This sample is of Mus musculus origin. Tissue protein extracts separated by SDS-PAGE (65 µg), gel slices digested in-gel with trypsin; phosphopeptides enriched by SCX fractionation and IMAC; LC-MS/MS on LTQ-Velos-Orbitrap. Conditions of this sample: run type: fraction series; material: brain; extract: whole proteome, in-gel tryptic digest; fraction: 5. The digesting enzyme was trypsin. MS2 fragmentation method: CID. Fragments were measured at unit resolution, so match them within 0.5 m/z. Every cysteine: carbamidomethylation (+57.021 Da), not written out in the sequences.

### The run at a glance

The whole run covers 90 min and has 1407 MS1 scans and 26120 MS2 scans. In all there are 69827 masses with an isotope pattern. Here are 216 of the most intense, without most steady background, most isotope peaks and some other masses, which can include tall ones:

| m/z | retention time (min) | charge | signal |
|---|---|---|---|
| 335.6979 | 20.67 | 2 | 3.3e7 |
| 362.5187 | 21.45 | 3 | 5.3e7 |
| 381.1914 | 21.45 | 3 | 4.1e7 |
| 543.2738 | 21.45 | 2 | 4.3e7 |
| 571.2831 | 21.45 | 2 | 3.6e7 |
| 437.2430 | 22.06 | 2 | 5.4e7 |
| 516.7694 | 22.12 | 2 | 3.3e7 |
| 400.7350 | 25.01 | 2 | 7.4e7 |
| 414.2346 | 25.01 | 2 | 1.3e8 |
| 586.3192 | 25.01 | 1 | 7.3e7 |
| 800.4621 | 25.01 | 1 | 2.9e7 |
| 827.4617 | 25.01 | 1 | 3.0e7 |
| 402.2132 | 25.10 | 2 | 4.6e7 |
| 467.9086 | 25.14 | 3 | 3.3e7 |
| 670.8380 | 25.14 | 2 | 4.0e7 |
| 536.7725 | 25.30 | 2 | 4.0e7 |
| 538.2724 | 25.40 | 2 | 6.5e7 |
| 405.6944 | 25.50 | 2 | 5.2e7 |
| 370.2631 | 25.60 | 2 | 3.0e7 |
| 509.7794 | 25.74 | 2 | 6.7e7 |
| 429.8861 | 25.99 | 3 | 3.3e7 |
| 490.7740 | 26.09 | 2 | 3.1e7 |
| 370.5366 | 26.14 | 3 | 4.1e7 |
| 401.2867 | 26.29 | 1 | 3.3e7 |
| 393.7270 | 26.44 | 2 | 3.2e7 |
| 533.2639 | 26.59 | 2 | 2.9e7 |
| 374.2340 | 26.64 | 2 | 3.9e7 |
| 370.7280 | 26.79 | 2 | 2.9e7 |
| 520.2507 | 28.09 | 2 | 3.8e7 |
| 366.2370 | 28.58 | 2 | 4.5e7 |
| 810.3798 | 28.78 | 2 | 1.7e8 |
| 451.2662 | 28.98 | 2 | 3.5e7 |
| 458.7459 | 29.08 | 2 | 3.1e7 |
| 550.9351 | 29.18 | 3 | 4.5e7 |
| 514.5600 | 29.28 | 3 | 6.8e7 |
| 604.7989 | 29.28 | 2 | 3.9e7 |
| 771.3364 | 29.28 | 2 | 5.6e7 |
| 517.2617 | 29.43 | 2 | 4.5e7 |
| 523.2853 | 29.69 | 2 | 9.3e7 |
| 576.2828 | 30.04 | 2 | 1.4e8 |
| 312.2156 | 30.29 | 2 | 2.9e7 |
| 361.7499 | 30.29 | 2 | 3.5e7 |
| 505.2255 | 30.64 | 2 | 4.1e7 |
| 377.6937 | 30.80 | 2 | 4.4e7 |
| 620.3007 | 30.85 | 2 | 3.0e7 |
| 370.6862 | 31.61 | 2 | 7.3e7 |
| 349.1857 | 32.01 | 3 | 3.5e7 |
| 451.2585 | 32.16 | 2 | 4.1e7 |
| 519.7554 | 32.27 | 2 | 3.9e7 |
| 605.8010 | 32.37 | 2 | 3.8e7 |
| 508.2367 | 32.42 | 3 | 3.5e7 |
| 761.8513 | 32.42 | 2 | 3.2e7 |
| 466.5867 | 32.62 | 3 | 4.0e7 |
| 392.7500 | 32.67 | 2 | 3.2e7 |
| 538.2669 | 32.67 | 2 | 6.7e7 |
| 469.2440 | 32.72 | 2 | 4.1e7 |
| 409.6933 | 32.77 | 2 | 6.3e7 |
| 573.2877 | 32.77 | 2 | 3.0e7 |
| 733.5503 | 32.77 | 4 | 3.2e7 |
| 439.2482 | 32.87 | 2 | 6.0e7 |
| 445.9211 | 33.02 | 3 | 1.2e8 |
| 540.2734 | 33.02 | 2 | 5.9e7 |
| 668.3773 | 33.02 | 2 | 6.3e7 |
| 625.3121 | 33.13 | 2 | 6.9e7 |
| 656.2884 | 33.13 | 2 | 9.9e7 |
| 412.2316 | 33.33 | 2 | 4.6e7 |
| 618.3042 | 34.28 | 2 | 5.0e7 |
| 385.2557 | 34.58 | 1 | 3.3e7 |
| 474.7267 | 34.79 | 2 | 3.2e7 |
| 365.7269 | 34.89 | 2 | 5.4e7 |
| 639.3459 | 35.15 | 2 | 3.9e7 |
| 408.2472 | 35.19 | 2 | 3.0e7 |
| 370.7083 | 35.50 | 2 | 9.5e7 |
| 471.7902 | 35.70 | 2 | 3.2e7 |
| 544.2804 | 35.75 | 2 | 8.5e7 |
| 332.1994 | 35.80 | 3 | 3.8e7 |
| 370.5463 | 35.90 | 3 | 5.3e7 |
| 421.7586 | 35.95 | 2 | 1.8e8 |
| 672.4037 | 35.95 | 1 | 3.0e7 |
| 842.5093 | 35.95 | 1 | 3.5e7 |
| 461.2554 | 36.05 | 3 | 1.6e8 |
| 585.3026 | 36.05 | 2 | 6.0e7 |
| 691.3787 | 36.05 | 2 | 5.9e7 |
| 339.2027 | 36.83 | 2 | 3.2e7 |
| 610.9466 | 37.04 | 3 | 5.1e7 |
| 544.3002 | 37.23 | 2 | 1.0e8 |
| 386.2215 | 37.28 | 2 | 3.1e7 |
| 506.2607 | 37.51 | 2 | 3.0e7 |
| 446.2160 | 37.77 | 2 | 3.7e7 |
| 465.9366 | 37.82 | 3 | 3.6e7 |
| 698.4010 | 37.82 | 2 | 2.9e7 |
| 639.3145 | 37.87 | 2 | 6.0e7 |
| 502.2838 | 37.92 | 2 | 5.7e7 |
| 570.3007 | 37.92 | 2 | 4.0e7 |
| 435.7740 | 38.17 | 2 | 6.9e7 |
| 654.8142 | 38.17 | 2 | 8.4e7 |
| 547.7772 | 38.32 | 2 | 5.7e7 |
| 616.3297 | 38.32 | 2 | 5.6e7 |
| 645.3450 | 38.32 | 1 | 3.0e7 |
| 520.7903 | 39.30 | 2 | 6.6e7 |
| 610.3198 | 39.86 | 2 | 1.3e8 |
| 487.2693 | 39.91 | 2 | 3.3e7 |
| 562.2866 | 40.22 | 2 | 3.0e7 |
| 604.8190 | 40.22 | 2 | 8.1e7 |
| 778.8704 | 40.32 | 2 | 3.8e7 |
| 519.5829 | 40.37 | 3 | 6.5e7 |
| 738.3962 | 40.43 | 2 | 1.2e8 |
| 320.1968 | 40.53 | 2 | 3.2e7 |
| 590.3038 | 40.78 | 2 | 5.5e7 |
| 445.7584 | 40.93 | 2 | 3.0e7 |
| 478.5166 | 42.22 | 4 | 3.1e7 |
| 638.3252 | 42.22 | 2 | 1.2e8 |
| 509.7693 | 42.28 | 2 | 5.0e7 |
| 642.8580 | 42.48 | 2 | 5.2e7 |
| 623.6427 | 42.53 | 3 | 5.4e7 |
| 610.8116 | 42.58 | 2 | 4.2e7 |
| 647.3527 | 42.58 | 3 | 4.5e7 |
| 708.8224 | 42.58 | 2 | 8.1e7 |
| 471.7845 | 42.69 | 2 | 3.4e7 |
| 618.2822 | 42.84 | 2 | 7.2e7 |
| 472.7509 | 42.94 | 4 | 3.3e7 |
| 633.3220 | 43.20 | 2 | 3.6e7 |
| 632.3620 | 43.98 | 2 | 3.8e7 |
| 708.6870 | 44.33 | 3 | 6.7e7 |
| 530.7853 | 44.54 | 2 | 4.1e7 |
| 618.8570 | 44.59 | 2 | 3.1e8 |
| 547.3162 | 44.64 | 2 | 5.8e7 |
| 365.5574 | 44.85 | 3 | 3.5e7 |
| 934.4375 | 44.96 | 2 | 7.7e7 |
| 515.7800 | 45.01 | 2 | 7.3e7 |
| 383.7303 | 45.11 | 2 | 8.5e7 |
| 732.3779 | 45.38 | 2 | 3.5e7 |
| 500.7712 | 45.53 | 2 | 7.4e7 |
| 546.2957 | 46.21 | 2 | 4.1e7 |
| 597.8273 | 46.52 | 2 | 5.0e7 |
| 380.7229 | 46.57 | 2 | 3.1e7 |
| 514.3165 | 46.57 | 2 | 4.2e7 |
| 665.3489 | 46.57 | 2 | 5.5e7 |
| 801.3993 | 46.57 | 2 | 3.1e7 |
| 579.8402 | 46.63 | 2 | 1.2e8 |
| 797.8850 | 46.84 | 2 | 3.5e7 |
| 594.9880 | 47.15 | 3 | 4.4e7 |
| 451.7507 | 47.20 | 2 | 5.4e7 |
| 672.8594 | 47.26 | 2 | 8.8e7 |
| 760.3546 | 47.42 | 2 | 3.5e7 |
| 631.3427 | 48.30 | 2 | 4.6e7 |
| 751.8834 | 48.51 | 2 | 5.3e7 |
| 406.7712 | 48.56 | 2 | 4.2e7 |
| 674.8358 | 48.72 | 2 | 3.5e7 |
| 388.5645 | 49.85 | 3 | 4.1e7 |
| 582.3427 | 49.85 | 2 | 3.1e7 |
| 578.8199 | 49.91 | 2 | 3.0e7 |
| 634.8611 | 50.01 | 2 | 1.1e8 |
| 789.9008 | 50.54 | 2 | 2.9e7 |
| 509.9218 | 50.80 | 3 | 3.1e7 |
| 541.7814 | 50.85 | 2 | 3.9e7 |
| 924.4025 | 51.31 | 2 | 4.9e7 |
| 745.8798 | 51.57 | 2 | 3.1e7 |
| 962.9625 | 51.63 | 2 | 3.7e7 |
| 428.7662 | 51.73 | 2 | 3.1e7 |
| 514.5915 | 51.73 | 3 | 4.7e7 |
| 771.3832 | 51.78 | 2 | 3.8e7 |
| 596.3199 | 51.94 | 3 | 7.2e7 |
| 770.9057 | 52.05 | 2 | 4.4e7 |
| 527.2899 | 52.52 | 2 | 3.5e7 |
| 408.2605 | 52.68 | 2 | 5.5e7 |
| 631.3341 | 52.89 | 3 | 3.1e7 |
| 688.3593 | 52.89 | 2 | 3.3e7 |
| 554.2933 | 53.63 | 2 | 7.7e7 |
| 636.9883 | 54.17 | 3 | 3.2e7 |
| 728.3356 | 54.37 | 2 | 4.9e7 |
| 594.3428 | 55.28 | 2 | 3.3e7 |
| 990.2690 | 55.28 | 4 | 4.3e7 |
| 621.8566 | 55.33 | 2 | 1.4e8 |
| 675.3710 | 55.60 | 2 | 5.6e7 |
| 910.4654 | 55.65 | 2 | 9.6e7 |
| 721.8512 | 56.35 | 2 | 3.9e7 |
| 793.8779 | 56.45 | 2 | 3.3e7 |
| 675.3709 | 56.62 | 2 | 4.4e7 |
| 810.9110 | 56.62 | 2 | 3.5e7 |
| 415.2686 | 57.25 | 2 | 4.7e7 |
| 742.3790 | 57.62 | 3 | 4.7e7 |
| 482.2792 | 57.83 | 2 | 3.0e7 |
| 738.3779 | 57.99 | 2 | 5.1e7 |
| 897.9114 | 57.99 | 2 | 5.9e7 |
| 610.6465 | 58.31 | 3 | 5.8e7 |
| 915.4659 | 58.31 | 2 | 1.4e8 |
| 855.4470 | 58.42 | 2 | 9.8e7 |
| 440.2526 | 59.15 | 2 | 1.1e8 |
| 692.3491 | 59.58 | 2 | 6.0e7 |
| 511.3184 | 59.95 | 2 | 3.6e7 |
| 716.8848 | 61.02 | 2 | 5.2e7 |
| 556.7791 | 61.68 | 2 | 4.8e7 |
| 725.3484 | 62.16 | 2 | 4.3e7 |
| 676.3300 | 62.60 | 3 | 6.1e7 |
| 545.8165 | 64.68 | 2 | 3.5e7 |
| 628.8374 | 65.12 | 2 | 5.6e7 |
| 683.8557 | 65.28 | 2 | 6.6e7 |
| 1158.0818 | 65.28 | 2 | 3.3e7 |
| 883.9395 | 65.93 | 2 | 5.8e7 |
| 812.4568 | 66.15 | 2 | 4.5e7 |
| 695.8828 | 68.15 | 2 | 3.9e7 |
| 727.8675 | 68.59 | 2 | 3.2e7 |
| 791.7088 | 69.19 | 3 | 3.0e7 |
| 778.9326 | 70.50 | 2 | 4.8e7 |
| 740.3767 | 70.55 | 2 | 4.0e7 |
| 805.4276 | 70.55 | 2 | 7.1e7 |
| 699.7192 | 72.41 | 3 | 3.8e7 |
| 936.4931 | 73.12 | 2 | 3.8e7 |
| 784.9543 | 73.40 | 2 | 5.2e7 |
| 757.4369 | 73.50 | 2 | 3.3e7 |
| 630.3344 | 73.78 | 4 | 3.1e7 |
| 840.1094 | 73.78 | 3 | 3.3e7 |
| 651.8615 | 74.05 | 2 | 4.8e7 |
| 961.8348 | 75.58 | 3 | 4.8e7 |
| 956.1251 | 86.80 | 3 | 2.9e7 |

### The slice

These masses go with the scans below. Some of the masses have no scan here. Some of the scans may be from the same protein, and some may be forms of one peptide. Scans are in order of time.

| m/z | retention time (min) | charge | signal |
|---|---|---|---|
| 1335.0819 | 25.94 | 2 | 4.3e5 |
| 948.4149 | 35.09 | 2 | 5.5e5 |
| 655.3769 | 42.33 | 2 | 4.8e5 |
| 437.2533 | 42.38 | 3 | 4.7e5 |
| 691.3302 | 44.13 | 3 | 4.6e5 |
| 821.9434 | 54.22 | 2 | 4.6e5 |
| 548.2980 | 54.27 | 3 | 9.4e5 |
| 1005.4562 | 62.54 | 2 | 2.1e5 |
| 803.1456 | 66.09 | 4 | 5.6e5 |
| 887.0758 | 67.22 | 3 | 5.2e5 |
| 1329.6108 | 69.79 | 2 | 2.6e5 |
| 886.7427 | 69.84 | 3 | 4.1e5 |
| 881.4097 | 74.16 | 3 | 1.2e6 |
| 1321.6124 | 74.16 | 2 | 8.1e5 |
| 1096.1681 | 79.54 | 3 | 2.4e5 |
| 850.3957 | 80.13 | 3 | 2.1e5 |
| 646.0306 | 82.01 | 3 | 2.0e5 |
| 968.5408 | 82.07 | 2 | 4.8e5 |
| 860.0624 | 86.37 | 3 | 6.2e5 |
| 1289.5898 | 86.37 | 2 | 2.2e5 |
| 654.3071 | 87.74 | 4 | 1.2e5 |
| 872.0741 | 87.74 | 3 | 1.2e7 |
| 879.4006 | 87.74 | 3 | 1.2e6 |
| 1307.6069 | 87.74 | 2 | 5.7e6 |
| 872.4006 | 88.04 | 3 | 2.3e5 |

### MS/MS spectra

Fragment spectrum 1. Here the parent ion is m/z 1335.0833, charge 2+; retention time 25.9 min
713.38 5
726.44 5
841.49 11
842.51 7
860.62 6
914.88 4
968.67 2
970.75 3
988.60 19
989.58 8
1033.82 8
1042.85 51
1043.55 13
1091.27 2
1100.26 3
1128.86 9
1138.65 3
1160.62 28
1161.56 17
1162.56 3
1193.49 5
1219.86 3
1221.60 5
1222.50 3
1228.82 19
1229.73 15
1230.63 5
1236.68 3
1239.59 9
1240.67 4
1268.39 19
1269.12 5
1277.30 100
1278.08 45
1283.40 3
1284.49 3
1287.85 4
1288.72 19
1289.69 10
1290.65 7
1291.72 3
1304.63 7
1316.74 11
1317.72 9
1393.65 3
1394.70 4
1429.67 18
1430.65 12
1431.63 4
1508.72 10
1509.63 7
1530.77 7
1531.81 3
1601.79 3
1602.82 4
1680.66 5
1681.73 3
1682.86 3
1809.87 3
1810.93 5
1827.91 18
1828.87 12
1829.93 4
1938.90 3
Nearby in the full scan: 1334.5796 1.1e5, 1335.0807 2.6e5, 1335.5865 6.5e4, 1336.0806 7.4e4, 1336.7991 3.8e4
Annotated peaks: y7 860.62; y8 +K 988.60; y10 +GD 1160.62; y13 +PGD 1429.67; y14 +T 1530.77; y15 +A 1601.79; y17 +PE 1827.91; y20^2 +GAQ 1042.85; y21^2 +N[Deamidated] 1100.26; y22^2 +G 1128.86; y24^2 +AE 1228.82; y25^2 +P 1277.30; b8 713.38; b9 +Q 841.49; b12 +PEA 1138.65; b13 +T 1239.59; b15 +PG 1393.65; b16 +D 1508.72; b18 +GD 1680.66; y17-18 1809.87; y17-17 1810.93; y18-17 1938.90; y25-18^2 1268.39; b13-18 1221.60; y8 iso1 989.58; y10 iso1 1161.56; b13 iso1 1240.67; b15 iso1 1394.70; y13 iso1 1430.65; b16 iso1 1509.63; y14 iso1 1531.81; y15 iso1 1602.82; b18 iso1 1681.73; y17 iso1 1828.87
Peptide: DPAEGN[Deamidated]GAQPEATPGDGDKPEETQEK selected as M+1 90%

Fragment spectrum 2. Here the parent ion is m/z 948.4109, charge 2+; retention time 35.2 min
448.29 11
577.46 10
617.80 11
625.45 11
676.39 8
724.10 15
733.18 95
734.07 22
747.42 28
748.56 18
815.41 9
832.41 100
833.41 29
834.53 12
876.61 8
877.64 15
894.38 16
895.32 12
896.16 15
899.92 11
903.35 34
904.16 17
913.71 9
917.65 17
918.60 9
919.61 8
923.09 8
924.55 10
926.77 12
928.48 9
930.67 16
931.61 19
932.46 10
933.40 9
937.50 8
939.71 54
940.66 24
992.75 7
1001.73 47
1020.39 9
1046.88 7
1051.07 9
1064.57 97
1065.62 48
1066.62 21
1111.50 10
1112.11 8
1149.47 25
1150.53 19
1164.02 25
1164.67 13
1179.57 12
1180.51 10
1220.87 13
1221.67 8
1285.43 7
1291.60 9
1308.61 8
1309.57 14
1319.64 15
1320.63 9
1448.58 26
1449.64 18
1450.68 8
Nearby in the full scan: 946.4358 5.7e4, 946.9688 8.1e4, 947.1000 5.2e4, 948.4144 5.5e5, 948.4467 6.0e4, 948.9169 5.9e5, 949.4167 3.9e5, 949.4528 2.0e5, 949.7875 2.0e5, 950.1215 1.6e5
Annotated peaks: y3 +CLR 448.29; y4 +E 577.46; y5 +V 676.39; y6 +A 747.42; y7 +E 876.61; y9 +ST 1064.57; y10 +D 1179.57; y11 +E 1308.61; y12^2 +R 733.18; b7 832.41; b9 +ST 1020.39; b10 +E 1149.47; b12 +AV 1319.64; b13 +E 1448.58; b7-17 815.41; y11-17 or a12 1291.60; p-18^2 939.71; b7 iso1 833.41; y9 iso1 1065.62; b10 iso1 1150.53; y10 iso1 1180.51; b12 iso1 1320.63; b13 iso1 1449.64
Peptide: VGCDREDSTEAVECLR 99%

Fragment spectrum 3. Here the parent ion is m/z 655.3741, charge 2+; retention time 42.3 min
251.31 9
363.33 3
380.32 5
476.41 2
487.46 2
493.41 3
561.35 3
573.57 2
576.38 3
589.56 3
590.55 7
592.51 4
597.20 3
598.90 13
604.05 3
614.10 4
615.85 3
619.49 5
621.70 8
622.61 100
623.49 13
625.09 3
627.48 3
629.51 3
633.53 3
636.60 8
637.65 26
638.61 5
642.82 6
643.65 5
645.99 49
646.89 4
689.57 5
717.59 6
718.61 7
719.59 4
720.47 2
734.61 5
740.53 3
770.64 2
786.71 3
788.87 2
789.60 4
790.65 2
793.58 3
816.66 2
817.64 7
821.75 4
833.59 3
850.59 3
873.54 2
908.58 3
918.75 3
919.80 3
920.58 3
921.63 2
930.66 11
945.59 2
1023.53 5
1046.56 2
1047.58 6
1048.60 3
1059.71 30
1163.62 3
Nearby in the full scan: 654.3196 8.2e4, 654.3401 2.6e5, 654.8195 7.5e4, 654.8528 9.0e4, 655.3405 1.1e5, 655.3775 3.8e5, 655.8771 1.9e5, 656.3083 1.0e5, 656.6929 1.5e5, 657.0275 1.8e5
Annotated peaks: y6 576.38; y7 +I 689.57; y8 +Q 817.64; y9 +I 930.66; y10 +E 1059.71; y11^2 +H 598.90; b2 +LH 251.31; b3 +E 380.32; b4 +I 493.41; b6 +QI 734.61; b6-17 717.59; a7 793.58; p-18^2 645.99
Peptide: LHEIQISTGAIK 99%

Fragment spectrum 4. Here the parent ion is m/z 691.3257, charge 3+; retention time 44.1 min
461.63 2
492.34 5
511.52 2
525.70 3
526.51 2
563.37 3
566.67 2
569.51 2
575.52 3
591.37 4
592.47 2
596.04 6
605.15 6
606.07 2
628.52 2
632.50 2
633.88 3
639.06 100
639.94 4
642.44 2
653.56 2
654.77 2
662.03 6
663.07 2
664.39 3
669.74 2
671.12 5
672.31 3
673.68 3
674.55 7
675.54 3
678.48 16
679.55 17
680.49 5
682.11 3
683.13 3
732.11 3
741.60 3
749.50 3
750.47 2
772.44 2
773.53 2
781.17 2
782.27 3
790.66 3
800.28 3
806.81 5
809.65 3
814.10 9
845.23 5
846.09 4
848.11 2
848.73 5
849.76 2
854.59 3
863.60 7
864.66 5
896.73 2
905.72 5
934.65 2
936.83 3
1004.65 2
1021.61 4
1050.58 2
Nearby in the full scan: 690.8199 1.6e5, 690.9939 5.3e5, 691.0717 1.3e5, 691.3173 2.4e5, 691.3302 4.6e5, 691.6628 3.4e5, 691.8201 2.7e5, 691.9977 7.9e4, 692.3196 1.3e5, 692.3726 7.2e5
Annotated peaks: y4 492.34; y5 +V 591.37; y6 +S 678.48; y7 +A 749.50; y8 +N 863.60; y9 +A 934.65; y10 +S 1021.61; b9 1050.58; y5 iso1 592.47; y7 iso1 750.47; y8 iso1 864.66
Peptide: IHVSDQELQSANASVDDSR selected as M+1 75% or IHVSDQELQSAN[Deamidated]ASVDDSR 5% or another sequence or form 20%

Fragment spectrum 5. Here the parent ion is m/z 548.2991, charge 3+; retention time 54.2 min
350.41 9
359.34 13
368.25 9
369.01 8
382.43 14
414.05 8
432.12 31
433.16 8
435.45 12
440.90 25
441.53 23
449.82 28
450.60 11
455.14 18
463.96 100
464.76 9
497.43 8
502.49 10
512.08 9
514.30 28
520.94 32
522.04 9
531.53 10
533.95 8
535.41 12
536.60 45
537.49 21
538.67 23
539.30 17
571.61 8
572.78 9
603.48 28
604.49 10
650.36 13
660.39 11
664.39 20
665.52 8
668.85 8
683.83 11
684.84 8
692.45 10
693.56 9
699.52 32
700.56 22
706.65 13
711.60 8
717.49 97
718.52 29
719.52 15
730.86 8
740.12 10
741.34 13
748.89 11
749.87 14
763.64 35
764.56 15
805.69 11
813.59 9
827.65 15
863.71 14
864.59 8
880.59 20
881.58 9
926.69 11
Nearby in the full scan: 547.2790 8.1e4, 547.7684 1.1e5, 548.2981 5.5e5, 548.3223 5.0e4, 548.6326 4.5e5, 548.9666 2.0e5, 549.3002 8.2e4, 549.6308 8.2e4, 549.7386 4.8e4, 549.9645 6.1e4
Annotated peaks: y4 502.49; y5 +T 603.48; y6 +N 717.49; y7 +Y 880.59; y7^2 440.90; y8^2 +L 497.43; b5 535.41; b6 +D 650.36; b7 +L 763.64; b7^2 382.43; b8 +Y 926.69; b8^2 463.96; b9^2 +N 520.94; b10^2 +T 571.61; b12^2 +EI 692.45; b13^2 +L 748.89; y6-18 699.52; y5 iso1 604.49; y6 iso1 718.52; b7 iso1 764.56; y7 iso1 881.58
Peptide: VNHALDLYNTEILK 99%

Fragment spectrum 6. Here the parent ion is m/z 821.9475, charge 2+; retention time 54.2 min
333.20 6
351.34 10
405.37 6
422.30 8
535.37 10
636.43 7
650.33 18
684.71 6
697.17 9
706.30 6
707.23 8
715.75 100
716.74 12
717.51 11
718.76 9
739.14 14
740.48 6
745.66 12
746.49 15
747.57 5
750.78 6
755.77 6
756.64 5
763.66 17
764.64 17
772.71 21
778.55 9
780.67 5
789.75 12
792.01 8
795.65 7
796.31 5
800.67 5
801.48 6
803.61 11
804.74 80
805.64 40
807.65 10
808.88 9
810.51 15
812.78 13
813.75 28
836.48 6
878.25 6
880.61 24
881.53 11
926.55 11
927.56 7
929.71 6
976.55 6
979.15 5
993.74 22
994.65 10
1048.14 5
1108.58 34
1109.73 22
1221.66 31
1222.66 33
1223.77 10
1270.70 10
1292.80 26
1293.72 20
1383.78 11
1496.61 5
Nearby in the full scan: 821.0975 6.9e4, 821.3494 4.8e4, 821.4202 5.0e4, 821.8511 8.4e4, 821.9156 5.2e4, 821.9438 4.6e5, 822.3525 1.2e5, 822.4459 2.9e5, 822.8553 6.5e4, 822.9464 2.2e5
The same neutral mass as scan 5, in a different charge state and at about the same time. Recurring here: that scan's b5, b6, b8 and y7.
Annotated peaks: y7 880.61; y8 +L 993.74; y9 +D 1108.58; y10 +L 1221.66; y11 +A 1292.80; y12^2 +H 715.75; y13^2 +N 772.71; b3 +VNH 351.34; b4 +A 422.30; b5 +L 535.37; b6 +D 650.33; b8 +LY 926.55; b11 +NTE 1270.70; b12 +I 1383.78; b13 +L 1496.61; y8-17 976.55; b3-18 333.20; b4-17 405.37; b7-17 746.49; b7 or y13-18^2 763.66; b7-17 iso1 747.57; y7 iso1 881.53; b8 iso1 927.56; y8 iso1 994.65; y9 iso1 1109.73; y11 iso1 1293.72
Peptide: VNHALDLYNTEILK 99%

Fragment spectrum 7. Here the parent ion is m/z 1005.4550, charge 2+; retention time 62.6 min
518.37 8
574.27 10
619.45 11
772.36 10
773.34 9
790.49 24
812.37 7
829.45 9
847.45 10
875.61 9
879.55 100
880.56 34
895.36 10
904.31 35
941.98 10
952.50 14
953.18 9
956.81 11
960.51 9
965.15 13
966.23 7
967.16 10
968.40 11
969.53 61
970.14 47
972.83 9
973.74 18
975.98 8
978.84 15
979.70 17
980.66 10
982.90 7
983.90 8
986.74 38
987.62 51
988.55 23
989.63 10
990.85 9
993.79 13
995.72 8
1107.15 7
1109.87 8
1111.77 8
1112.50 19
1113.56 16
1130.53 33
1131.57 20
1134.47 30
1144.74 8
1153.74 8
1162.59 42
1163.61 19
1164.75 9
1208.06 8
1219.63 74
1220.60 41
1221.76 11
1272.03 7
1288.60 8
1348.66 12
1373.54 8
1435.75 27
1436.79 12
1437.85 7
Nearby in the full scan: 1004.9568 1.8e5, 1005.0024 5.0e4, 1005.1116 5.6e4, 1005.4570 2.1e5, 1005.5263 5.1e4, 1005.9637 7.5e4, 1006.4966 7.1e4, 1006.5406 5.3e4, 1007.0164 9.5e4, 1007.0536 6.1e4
Annotated peaks: y4 518.37; y5 +T 619.45; y7 +PY 879.55; y9 +PW 1162.59; y10 +G 1219.63; y11 +E 1348.66; y12 +S 1435.75; y15^2 +WGQ 904.31; b5 574.27; b7 +SE 790.49; b8 +G 847.45; b10 +PW 1130.53; y9-18 1144.74; b7-18 772.36; b8-18 829.45; b10-18 1112.50; b12-17 1373.54; y7 iso1 880.56; b10-18 iso1 1113.56; b10 iso1 1131.57; y9 iso1 1163.61; y10 iso1 1220.60; y12 iso1 1436.79
Peptide: SDWGQSEGPWPYTTLER selected as M+1 99%

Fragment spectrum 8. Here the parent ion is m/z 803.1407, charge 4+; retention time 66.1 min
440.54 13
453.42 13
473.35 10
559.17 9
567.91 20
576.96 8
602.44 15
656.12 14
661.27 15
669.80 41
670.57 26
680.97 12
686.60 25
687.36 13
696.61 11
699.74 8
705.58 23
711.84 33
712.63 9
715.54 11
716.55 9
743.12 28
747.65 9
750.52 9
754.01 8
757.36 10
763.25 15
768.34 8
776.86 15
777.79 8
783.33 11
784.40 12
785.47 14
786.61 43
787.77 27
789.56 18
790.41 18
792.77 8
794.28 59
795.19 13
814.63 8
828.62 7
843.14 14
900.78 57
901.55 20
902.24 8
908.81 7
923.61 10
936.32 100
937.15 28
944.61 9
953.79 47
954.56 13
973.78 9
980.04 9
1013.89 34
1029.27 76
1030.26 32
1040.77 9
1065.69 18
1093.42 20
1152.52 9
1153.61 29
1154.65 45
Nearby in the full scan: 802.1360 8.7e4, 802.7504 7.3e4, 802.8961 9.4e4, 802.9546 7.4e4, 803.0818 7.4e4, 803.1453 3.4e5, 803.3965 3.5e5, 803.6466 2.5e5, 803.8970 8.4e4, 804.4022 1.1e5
Annotated peaks: y11^2 699.74; y15^2 900.78; y16^2 +A 936.32; y17^2 +W 1029.27; y18^2 +Q 1093.42; y26^3 1013.89; b9 923.61; b11 +TQ 1152.52; b11^2 576.96; b12^2 +W 669.80; b13^2 +A 705.58; y7-18 828.62; b14-18^2 754.01; b14^2 or y19^3 763.25
Peptide: AVTLHDQGTTQWADLSSQ[Deamidated]FYLREEDIGK 55% or AVTLHDQGTTQWADLSSQFYLREEDIGK selected as M+1 10% or AVTLHDQGTTQ[Deamidated]WADLSSQFYLREEDIGK 10% or another sequence or form 25%

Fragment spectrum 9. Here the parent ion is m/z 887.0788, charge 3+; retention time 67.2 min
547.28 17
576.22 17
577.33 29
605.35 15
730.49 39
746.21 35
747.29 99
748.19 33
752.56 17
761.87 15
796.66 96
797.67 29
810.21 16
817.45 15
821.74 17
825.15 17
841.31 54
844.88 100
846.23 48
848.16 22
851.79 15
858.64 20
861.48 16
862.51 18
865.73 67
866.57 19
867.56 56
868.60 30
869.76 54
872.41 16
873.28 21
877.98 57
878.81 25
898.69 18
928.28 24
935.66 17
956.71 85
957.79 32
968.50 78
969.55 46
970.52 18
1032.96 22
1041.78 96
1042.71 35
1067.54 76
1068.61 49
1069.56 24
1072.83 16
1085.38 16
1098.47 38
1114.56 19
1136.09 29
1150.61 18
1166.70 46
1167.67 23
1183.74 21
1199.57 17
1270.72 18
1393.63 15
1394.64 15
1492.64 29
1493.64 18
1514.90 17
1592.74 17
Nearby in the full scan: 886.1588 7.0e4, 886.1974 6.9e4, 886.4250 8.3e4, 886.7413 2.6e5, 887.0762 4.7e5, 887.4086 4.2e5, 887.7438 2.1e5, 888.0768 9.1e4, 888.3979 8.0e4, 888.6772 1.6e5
Annotated peaks: y5 605.35; y6 +M[Oxidation] 752.56; y7 +D 867.56; y8 +T 968.50; y9 +V 1067.54; y10 +V 1166.70; y16^2 848.16; y17^2 +C 928.28; y18^2 +G 956.71; y20^2 +GL 1041.78; y21^2 +I 1098.47; b15^2 747.29; b16 +V 1592.74; b17^2 +V 846.23; b21^2 1085.38; b22^2 +T 1136.09; b7-18 730.49; b23-18^2 1183.74; y7 iso1 868.60; y8 iso1 969.55; y9 iso1 1068.61; y10 iso1 1167.67
Peptide: N[Deamidated]FAMIGLGCGEGGEVVVTDM[Oxidation]DTIEK 50% or NFAMIGLGCGEGGEVVVTDM[Oxidation]DTIEK selected as M+1 40%

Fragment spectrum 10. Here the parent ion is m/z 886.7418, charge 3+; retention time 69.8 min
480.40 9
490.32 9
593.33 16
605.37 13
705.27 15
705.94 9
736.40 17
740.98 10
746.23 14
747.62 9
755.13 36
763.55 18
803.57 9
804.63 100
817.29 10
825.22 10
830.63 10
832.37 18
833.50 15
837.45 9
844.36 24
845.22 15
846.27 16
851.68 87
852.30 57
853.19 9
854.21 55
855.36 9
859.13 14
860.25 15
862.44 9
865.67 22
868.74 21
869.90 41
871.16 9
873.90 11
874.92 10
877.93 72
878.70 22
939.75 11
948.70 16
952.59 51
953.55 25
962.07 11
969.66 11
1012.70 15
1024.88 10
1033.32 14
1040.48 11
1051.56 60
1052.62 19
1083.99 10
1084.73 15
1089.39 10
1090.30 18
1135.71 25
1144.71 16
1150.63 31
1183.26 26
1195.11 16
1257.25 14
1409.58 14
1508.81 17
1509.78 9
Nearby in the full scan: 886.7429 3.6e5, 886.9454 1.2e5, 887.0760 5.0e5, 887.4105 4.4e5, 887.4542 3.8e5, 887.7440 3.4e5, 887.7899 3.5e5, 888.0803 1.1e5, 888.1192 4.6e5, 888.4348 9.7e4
Annotated peaks: y4 490.32; y5 +D 605.37; y6 +M 736.40; y7 +D 851.68; y8 +T 952.59; y9 +V 1051.56; y10 +V 1150.63; y18^2 948.70; y21^2 +IGL 1090.30; b4 480.40; b5 +I 593.33; b7 +GL 763.55; b14 1409.58; b15 +V 1508.81; b15^2 755.13; b16^2 +V 804.63; b17^2 +V 854.21; b19^2 +TD 962.07; b22^2 +MDT 1135.71; b23-18^2 1183.26; y8 iso1 953.55; y9 iso1 1052.62; b15 iso1 1509.78
Peptide: NFAM[Oxidation]IGLGCGEGGEVVVTDMDTIEK 90%

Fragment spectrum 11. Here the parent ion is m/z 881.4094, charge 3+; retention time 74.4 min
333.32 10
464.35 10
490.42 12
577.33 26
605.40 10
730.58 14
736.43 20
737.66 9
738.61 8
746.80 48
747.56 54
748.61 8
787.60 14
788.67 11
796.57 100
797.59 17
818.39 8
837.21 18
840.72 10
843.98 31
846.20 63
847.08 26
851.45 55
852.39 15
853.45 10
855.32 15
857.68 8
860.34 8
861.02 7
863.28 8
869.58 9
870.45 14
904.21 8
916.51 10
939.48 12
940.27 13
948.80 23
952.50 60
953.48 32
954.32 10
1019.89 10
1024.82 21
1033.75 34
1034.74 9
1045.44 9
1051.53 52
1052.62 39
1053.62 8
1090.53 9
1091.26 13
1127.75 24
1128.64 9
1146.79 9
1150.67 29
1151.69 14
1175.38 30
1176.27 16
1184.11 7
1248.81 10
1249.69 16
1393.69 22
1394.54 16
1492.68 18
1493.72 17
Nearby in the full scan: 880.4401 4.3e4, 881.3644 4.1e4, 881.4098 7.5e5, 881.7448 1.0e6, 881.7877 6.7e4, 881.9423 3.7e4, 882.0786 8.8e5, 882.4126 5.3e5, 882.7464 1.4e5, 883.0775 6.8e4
Relative to scan 10, this peptide measures about 16.00 Da lighter. Recurring here: that scan's y4, y5, y6, y7, y8, y9, y10 and y18^2. Shifted by that mass, divided by the ion's charge: scan 10's b4 to 464.35, b5 to 577.33, b14 to 1393.69, b15 to 1492.68, b16^2 to 796.57.
Annotated peaks: y4 490.42; y5 +D 605.40; y6 +M 736.43; y7 +D 851.45; y8 +T 952.50; y9 +V 1051.53; y10 +V 1150.67; y11 +V 1249.69; y18^2 948.80; y20^2 +GL 1033.75; b3 +NFA 333.32; b4 +M 464.35; b5 +I 577.33; b14 1393.69; b15 +V 1492.68; b16^2 +V 796.57; b17^2 +V 846.20; b22^2 1127.75; b23^2 +I 1184.11; b24^2 +E 1248.81; y18-18^2 939.48; y22-18^2 1146.79; b16-18^2 787.60; b15^2 or y14^2 746.80; y7 iso1 852.39; y8 iso1 953.48; y9 iso1 1052.62; y10 iso1 1151.69; b14 iso1 1394.54; b15 iso1 1493.72
Peptide: NFAMIGLGCGEGGEVVVTDMDTIEK 99%

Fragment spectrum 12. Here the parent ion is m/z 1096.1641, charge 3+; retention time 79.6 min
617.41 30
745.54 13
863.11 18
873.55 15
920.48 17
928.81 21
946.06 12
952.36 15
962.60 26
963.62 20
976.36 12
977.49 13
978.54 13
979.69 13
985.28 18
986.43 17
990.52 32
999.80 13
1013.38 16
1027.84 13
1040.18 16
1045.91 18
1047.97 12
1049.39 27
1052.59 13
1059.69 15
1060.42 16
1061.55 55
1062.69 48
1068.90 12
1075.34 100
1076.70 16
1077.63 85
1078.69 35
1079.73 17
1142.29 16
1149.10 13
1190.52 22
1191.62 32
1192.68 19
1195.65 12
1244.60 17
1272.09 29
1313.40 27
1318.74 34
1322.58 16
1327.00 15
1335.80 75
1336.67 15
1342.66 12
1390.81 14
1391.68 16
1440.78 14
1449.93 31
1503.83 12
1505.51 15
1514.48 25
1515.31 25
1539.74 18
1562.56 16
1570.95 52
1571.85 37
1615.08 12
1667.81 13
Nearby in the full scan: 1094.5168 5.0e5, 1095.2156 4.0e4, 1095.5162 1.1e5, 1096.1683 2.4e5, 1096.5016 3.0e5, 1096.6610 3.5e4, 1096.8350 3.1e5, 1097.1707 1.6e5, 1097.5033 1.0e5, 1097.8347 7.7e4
Annotated peaks: y5 617.41; y6 +Q 745.54; y8 +GC 962.60; y10 +LN[Deamidated] 1190.52; y11 +Q 1318.74; y20^2 1149.10; b9 990.52; b14 1539.74; b15 +Q 1667.81; b16^2 +G 863.11; b17^2 +M 928.81; b18^2 +I 985.28; b19^2 +Q 1049.39; b22^2 +LN[Deamidated]G 1191.62; b24^2 +CQ 1335.80; b26^2 +PM 1449.93; b27^2 +E 1514.48; b28^2 +I 1570.95; y17-18^2 979.69; b8-18 873.55; b19-18^2 1040.18; y9 or b10 1077.63; b13 or b26-18^2 1440.78; y8 iso1 963.62
Peptide: HGFETGDFVSFSEVQGMIQLN[Deamidated]GCQPMEIK 95%

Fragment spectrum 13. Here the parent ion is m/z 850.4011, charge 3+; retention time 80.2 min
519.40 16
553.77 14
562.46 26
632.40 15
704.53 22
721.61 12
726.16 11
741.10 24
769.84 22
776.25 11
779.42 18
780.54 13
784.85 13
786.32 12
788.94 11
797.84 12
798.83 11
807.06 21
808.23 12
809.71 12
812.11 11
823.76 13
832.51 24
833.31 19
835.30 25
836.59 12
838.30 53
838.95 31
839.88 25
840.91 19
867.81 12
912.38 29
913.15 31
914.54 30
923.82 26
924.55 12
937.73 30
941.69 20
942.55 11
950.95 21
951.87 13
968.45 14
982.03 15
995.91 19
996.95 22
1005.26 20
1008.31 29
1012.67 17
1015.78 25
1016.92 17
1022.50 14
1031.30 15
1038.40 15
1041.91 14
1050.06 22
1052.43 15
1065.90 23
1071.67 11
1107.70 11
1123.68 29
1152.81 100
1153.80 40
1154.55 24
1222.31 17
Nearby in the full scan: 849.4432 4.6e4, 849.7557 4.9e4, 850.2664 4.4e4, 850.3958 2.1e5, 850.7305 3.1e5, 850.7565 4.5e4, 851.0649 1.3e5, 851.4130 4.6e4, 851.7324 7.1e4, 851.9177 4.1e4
Annotated peaks: y4 519.40; y5 +L 632.40; y6 +F 779.42; y8 +GT 937.73; y9 +W 1123.68; y15^2 923.82; y16^2 +Y 1005.26; b6 704.53; b9 +CNE 1107.70; b13^2 807.06; y19-18^2 1152.81
Peptide: VQSLLYCNEN[Deamidated]GFWGTFLESQR 95%

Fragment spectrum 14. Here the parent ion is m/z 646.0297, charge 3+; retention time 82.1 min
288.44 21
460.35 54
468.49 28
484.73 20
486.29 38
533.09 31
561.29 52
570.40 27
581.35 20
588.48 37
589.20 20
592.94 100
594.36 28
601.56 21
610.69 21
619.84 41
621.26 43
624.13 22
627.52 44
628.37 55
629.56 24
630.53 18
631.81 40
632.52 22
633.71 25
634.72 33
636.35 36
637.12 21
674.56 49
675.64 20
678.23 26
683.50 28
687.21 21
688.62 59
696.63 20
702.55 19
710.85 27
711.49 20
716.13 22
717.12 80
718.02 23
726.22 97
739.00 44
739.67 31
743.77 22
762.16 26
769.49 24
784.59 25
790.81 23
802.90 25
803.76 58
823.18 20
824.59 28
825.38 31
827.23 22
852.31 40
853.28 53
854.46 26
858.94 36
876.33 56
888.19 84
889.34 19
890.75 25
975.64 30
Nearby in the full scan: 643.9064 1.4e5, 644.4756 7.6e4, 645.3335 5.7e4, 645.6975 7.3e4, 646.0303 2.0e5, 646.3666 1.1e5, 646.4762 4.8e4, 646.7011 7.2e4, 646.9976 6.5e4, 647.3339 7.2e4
Annotated peaks: y2 +IR 288.44; y4 +GD 460.35; y5 +T 561.29; y6 +L 674.56; y11^2 621.26; y13^2 +PL 726.22; y14^2 +E 790.81; y16^2 +LS 890.75; b5 486.29; b7 +PL 696.63; b12^2 631.81; b13^2 +L 688.62; b14^2 +T 739.00; b16^2 +GD 825.38; y7-18 769.49; y6 iso1 675.64
Peptide: GVLSEPLPDLQLLTGDIR 90%

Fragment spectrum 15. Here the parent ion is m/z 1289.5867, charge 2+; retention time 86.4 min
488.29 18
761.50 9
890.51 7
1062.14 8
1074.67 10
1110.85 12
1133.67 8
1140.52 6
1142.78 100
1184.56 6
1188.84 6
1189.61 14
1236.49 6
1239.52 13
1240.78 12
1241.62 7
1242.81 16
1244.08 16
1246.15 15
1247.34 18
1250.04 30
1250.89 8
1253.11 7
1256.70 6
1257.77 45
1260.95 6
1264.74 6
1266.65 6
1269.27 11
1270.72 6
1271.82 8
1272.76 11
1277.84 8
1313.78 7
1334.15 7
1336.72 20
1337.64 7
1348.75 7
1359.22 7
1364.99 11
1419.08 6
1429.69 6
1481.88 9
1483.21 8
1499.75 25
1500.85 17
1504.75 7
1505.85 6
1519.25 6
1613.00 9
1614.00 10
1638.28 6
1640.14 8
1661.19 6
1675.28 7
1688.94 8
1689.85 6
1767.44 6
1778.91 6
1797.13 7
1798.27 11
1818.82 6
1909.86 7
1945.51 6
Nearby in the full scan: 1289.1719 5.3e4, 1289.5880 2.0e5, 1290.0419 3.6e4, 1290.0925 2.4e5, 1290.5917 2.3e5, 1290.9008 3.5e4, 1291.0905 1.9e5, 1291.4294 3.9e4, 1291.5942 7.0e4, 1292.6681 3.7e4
Annotated peaks: y4 488.29; y6 +CL 761.50; y7 +E 890.51; y9 +AL 1074.67; y10 +D 1189.61; y11 +F 1336.72; y12 +Y 1499.75; y13 +L 1613.00; y18^2 1142.78; b9 1242.81; b11 +FD 1504.75; b13 +AL 1688.94; y18-18^2 1133.67; y11 iso1 1337.64; y12 iso1 1500.85; b11 iso1 1505.85; y13 iso1 1614.00; b13 iso1 1689.85
Peptide: FM[Oxidation]PIM[Oxidation]QWLYFDALECLPEDK 90%

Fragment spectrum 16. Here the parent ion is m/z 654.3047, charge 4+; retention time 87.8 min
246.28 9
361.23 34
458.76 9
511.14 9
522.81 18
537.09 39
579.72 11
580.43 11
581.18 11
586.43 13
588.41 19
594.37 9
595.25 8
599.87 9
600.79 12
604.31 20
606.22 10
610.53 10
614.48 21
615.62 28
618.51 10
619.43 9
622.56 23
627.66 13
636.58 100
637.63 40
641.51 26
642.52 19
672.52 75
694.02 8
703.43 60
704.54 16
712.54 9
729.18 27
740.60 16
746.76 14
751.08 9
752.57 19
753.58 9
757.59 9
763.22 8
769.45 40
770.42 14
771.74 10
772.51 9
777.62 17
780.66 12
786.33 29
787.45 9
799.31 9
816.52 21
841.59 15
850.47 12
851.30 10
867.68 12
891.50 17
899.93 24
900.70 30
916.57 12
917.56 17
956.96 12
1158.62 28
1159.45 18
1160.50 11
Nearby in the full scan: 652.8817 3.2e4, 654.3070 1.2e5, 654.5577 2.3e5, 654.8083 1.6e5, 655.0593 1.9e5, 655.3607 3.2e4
Annotated peaks: y2 +AR 246.28; y3 +D 361.23; y5 +NI 588.41; y6 +D 703.43; y7 +L 816.52; y10^2 +ANA 537.09; y11^2 +V 586.43; y13^2 +DG 672.52; y14^2 +L 729.18; y15^2 +N 786.33; b6 769.45; b7 +F 916.57; b9 +QN 1158.62; b10^2 +L 636.58; b11^2 +D 694.02; b16^2 899.93; b5-18 604.31; a5 594.37; y6 iso1 704.54; b6 iso1 770.42; b9 iso1 1159.45
Peptide: IYDDDFFQNLDGVANALDNIDAR 99%

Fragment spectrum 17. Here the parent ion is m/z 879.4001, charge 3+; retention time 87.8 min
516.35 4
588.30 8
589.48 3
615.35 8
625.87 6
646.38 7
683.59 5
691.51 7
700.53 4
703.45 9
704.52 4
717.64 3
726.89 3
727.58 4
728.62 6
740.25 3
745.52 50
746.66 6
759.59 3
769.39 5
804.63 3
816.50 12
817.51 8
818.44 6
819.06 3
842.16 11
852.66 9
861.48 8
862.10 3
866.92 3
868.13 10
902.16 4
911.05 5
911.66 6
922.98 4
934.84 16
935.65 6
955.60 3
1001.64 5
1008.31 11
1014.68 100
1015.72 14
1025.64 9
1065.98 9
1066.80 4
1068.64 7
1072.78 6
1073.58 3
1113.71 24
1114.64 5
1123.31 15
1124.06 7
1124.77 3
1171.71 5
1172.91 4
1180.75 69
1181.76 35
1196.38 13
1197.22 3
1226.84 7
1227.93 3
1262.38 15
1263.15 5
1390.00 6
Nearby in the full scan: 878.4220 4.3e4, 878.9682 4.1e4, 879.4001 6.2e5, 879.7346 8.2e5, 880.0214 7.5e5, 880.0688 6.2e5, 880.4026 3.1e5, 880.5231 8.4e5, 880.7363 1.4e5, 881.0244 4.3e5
Annotated peaks: nothing assigned
Peptide: no confident match

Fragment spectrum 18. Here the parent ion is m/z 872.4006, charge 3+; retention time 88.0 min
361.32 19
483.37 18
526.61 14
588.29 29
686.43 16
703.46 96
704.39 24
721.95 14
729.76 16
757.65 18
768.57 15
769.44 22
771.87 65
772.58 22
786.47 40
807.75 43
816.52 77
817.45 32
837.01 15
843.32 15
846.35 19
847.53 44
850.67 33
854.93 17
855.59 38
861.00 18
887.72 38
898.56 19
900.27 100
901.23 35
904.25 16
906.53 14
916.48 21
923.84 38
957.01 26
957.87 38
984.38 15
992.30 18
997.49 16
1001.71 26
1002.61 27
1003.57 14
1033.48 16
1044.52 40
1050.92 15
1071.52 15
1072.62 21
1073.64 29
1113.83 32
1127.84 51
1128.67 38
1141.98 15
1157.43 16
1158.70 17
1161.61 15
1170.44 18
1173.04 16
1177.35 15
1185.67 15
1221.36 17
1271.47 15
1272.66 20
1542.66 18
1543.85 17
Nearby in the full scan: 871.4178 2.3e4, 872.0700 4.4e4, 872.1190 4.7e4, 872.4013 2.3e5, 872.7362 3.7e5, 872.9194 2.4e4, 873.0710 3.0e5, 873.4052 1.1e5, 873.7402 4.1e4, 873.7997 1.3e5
Compared with scan 16, the neutral mass is about 0.99 Da heavier. The peaks in common include scan 16's b7, b9, b16^2, y3, y5, y6, y7 and y15^2.
Annotated peaks: y3 +DAR 361.32; y5 +NI 588.29; y6 +D 703.46; y7 +L 816.52; y8 +A 887.72; y9 +N[Deamidated] 1002.61; y10 +A 1073.64; y14^2 729.76; y15^2 +N 786.47; y16^2 +Q 850.67; y17^2 +F 923.84; y18^2 +F 997.49; y21^2 +DDD 1170.44; b6 769.44; b7 +F 916.48; b8 +Q 1044.52; b9 +N 1158.70; b13 1542.66; b13^2 771.87; b14^2 +A 807.75; b16^2 +N[Deamidated]A 900.27; b17^2 +L 957.01; b19^2 +DN 1071.52; b20^2 +I 1127.84; b21^2 +D 1185.67; b22^2 +A 1221.36; y6-17 686.43; b7-18 898.56; y6 iso1 704.39; y7 iso1 817.45; y9 iso1 1003.57; b13 iso1 1543.85
Peptide: IYDDDFFQNLDGVAN[Deamidated]ALDNIDAR 85% or IYDDDFFQN[Deamidated]LDGVANALDNIDAR 5%

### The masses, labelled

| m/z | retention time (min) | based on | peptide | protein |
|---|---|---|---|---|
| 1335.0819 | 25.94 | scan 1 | DPAEGN[Deamidated]GAQPEATPGDGDKPEETQEK selected as M+1 | Ganab |
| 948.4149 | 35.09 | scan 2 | VGCDREDSTEAVECLR | Nlgn2 |
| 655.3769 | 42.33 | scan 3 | LHEIQISTGAIK | Brinp1 |
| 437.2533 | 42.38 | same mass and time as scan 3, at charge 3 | LHEIQISTGAIK | Brinp1 |
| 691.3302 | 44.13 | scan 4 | IHVSDQELQSANASVDDSR selected as M+1 (modification uncertain) | Uba1 |
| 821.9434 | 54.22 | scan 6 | VNHALDLYNTEILK | Brinp1 |
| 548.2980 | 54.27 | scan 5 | VNHALDLYNTEILK | Brinp1 |
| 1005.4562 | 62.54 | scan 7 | SDWGQSEGPWPYTTLER selected as M+1 | Astn2 |
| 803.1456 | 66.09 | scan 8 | AVTLHDQGTTQWADLSSQ[Deamidated]FYLREEDIGK (uncertain) | Uba1, if the peptide is right |
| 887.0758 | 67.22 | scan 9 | N[Deamidated]FAMIGLGCGEGGEVVVTDM[Oxidation]DTIEK (uncertain) | Uba1 |
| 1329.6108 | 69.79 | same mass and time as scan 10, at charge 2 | NFAM[Oxidation]IGLGCGEGGEVVVTDMDTIEK | Uba1 |
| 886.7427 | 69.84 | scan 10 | NFAM[Oxidation]IGLGCGEGGEVVVTDMDTIEK | Uba1 |
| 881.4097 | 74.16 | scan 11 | NFAMIGLGCGEGGEVVVTDMDTIEK | Uba1 |
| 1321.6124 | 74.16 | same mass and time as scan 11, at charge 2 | NFAMIGLGCGEGGEVVVTDMDTIEK | Uba1 |
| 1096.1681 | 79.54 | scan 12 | HGFETGDFVSFSEVQGMIQLN[Deamidated]GCQPMEIK | Uba1 |
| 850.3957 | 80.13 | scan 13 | VQSLLYCNEN[Deamidated]GFWGTFLESQR | Brinp1 |
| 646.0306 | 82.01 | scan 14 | GVLSEPLPDLQLLTGDIR | Astn2 |
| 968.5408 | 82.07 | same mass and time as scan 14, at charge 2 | GVLSEPLPDLQLLTGDIR | Astn2 |
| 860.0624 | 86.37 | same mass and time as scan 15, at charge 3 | FM[Oxidation]PIM[Oxidation]QWLYFDALECLPEDK | Uba1 |
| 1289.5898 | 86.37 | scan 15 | FM[Oxidation]PIM[Oxidation]QWLYFDALECLPEDK | Uba1 |
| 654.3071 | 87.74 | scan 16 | IYDDDFFQNLDGVANALDNIDAR | Uba1 |
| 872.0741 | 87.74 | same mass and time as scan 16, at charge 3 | IYDDDFFQNLDGVANALDNIDAR | Uba1 |
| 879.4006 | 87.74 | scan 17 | not assigned | - |
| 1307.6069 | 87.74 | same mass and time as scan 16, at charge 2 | IYDDDFFQNLDGVANALDNIDAR | Uba1 |
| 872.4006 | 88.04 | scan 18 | IYDDDFFQNLDGVAN[Deamidated]ALDNIDAR (site uncertain) | Uba1 |

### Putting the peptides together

- Scans 3, 5, 6 and 13: 3 peptides of BMP/retinoic acid-inducible neural-specific protein 1 (Brinp1, Q920P3). These scans cover residues 182-193, 391-411 and 737-750 of its 760 residues.
- Scans 4, 9, 10, 11, 12, 15, 16 and 18: 5 peptides of Ubiquitin-like modifier-activating enzyme 1 (Uba1, Q02053). These scans cover residues 240-268, 417-436, 486-510, 559-581 and 807-825 of its 1058 residues. Scan 8 may belong here too.
- Scans 7 and 14: 2 peptides of Astrotactin-2 (Astn2, Q80Z10). These scans cover residues 565-581 and 840-857 of its 1352 residues.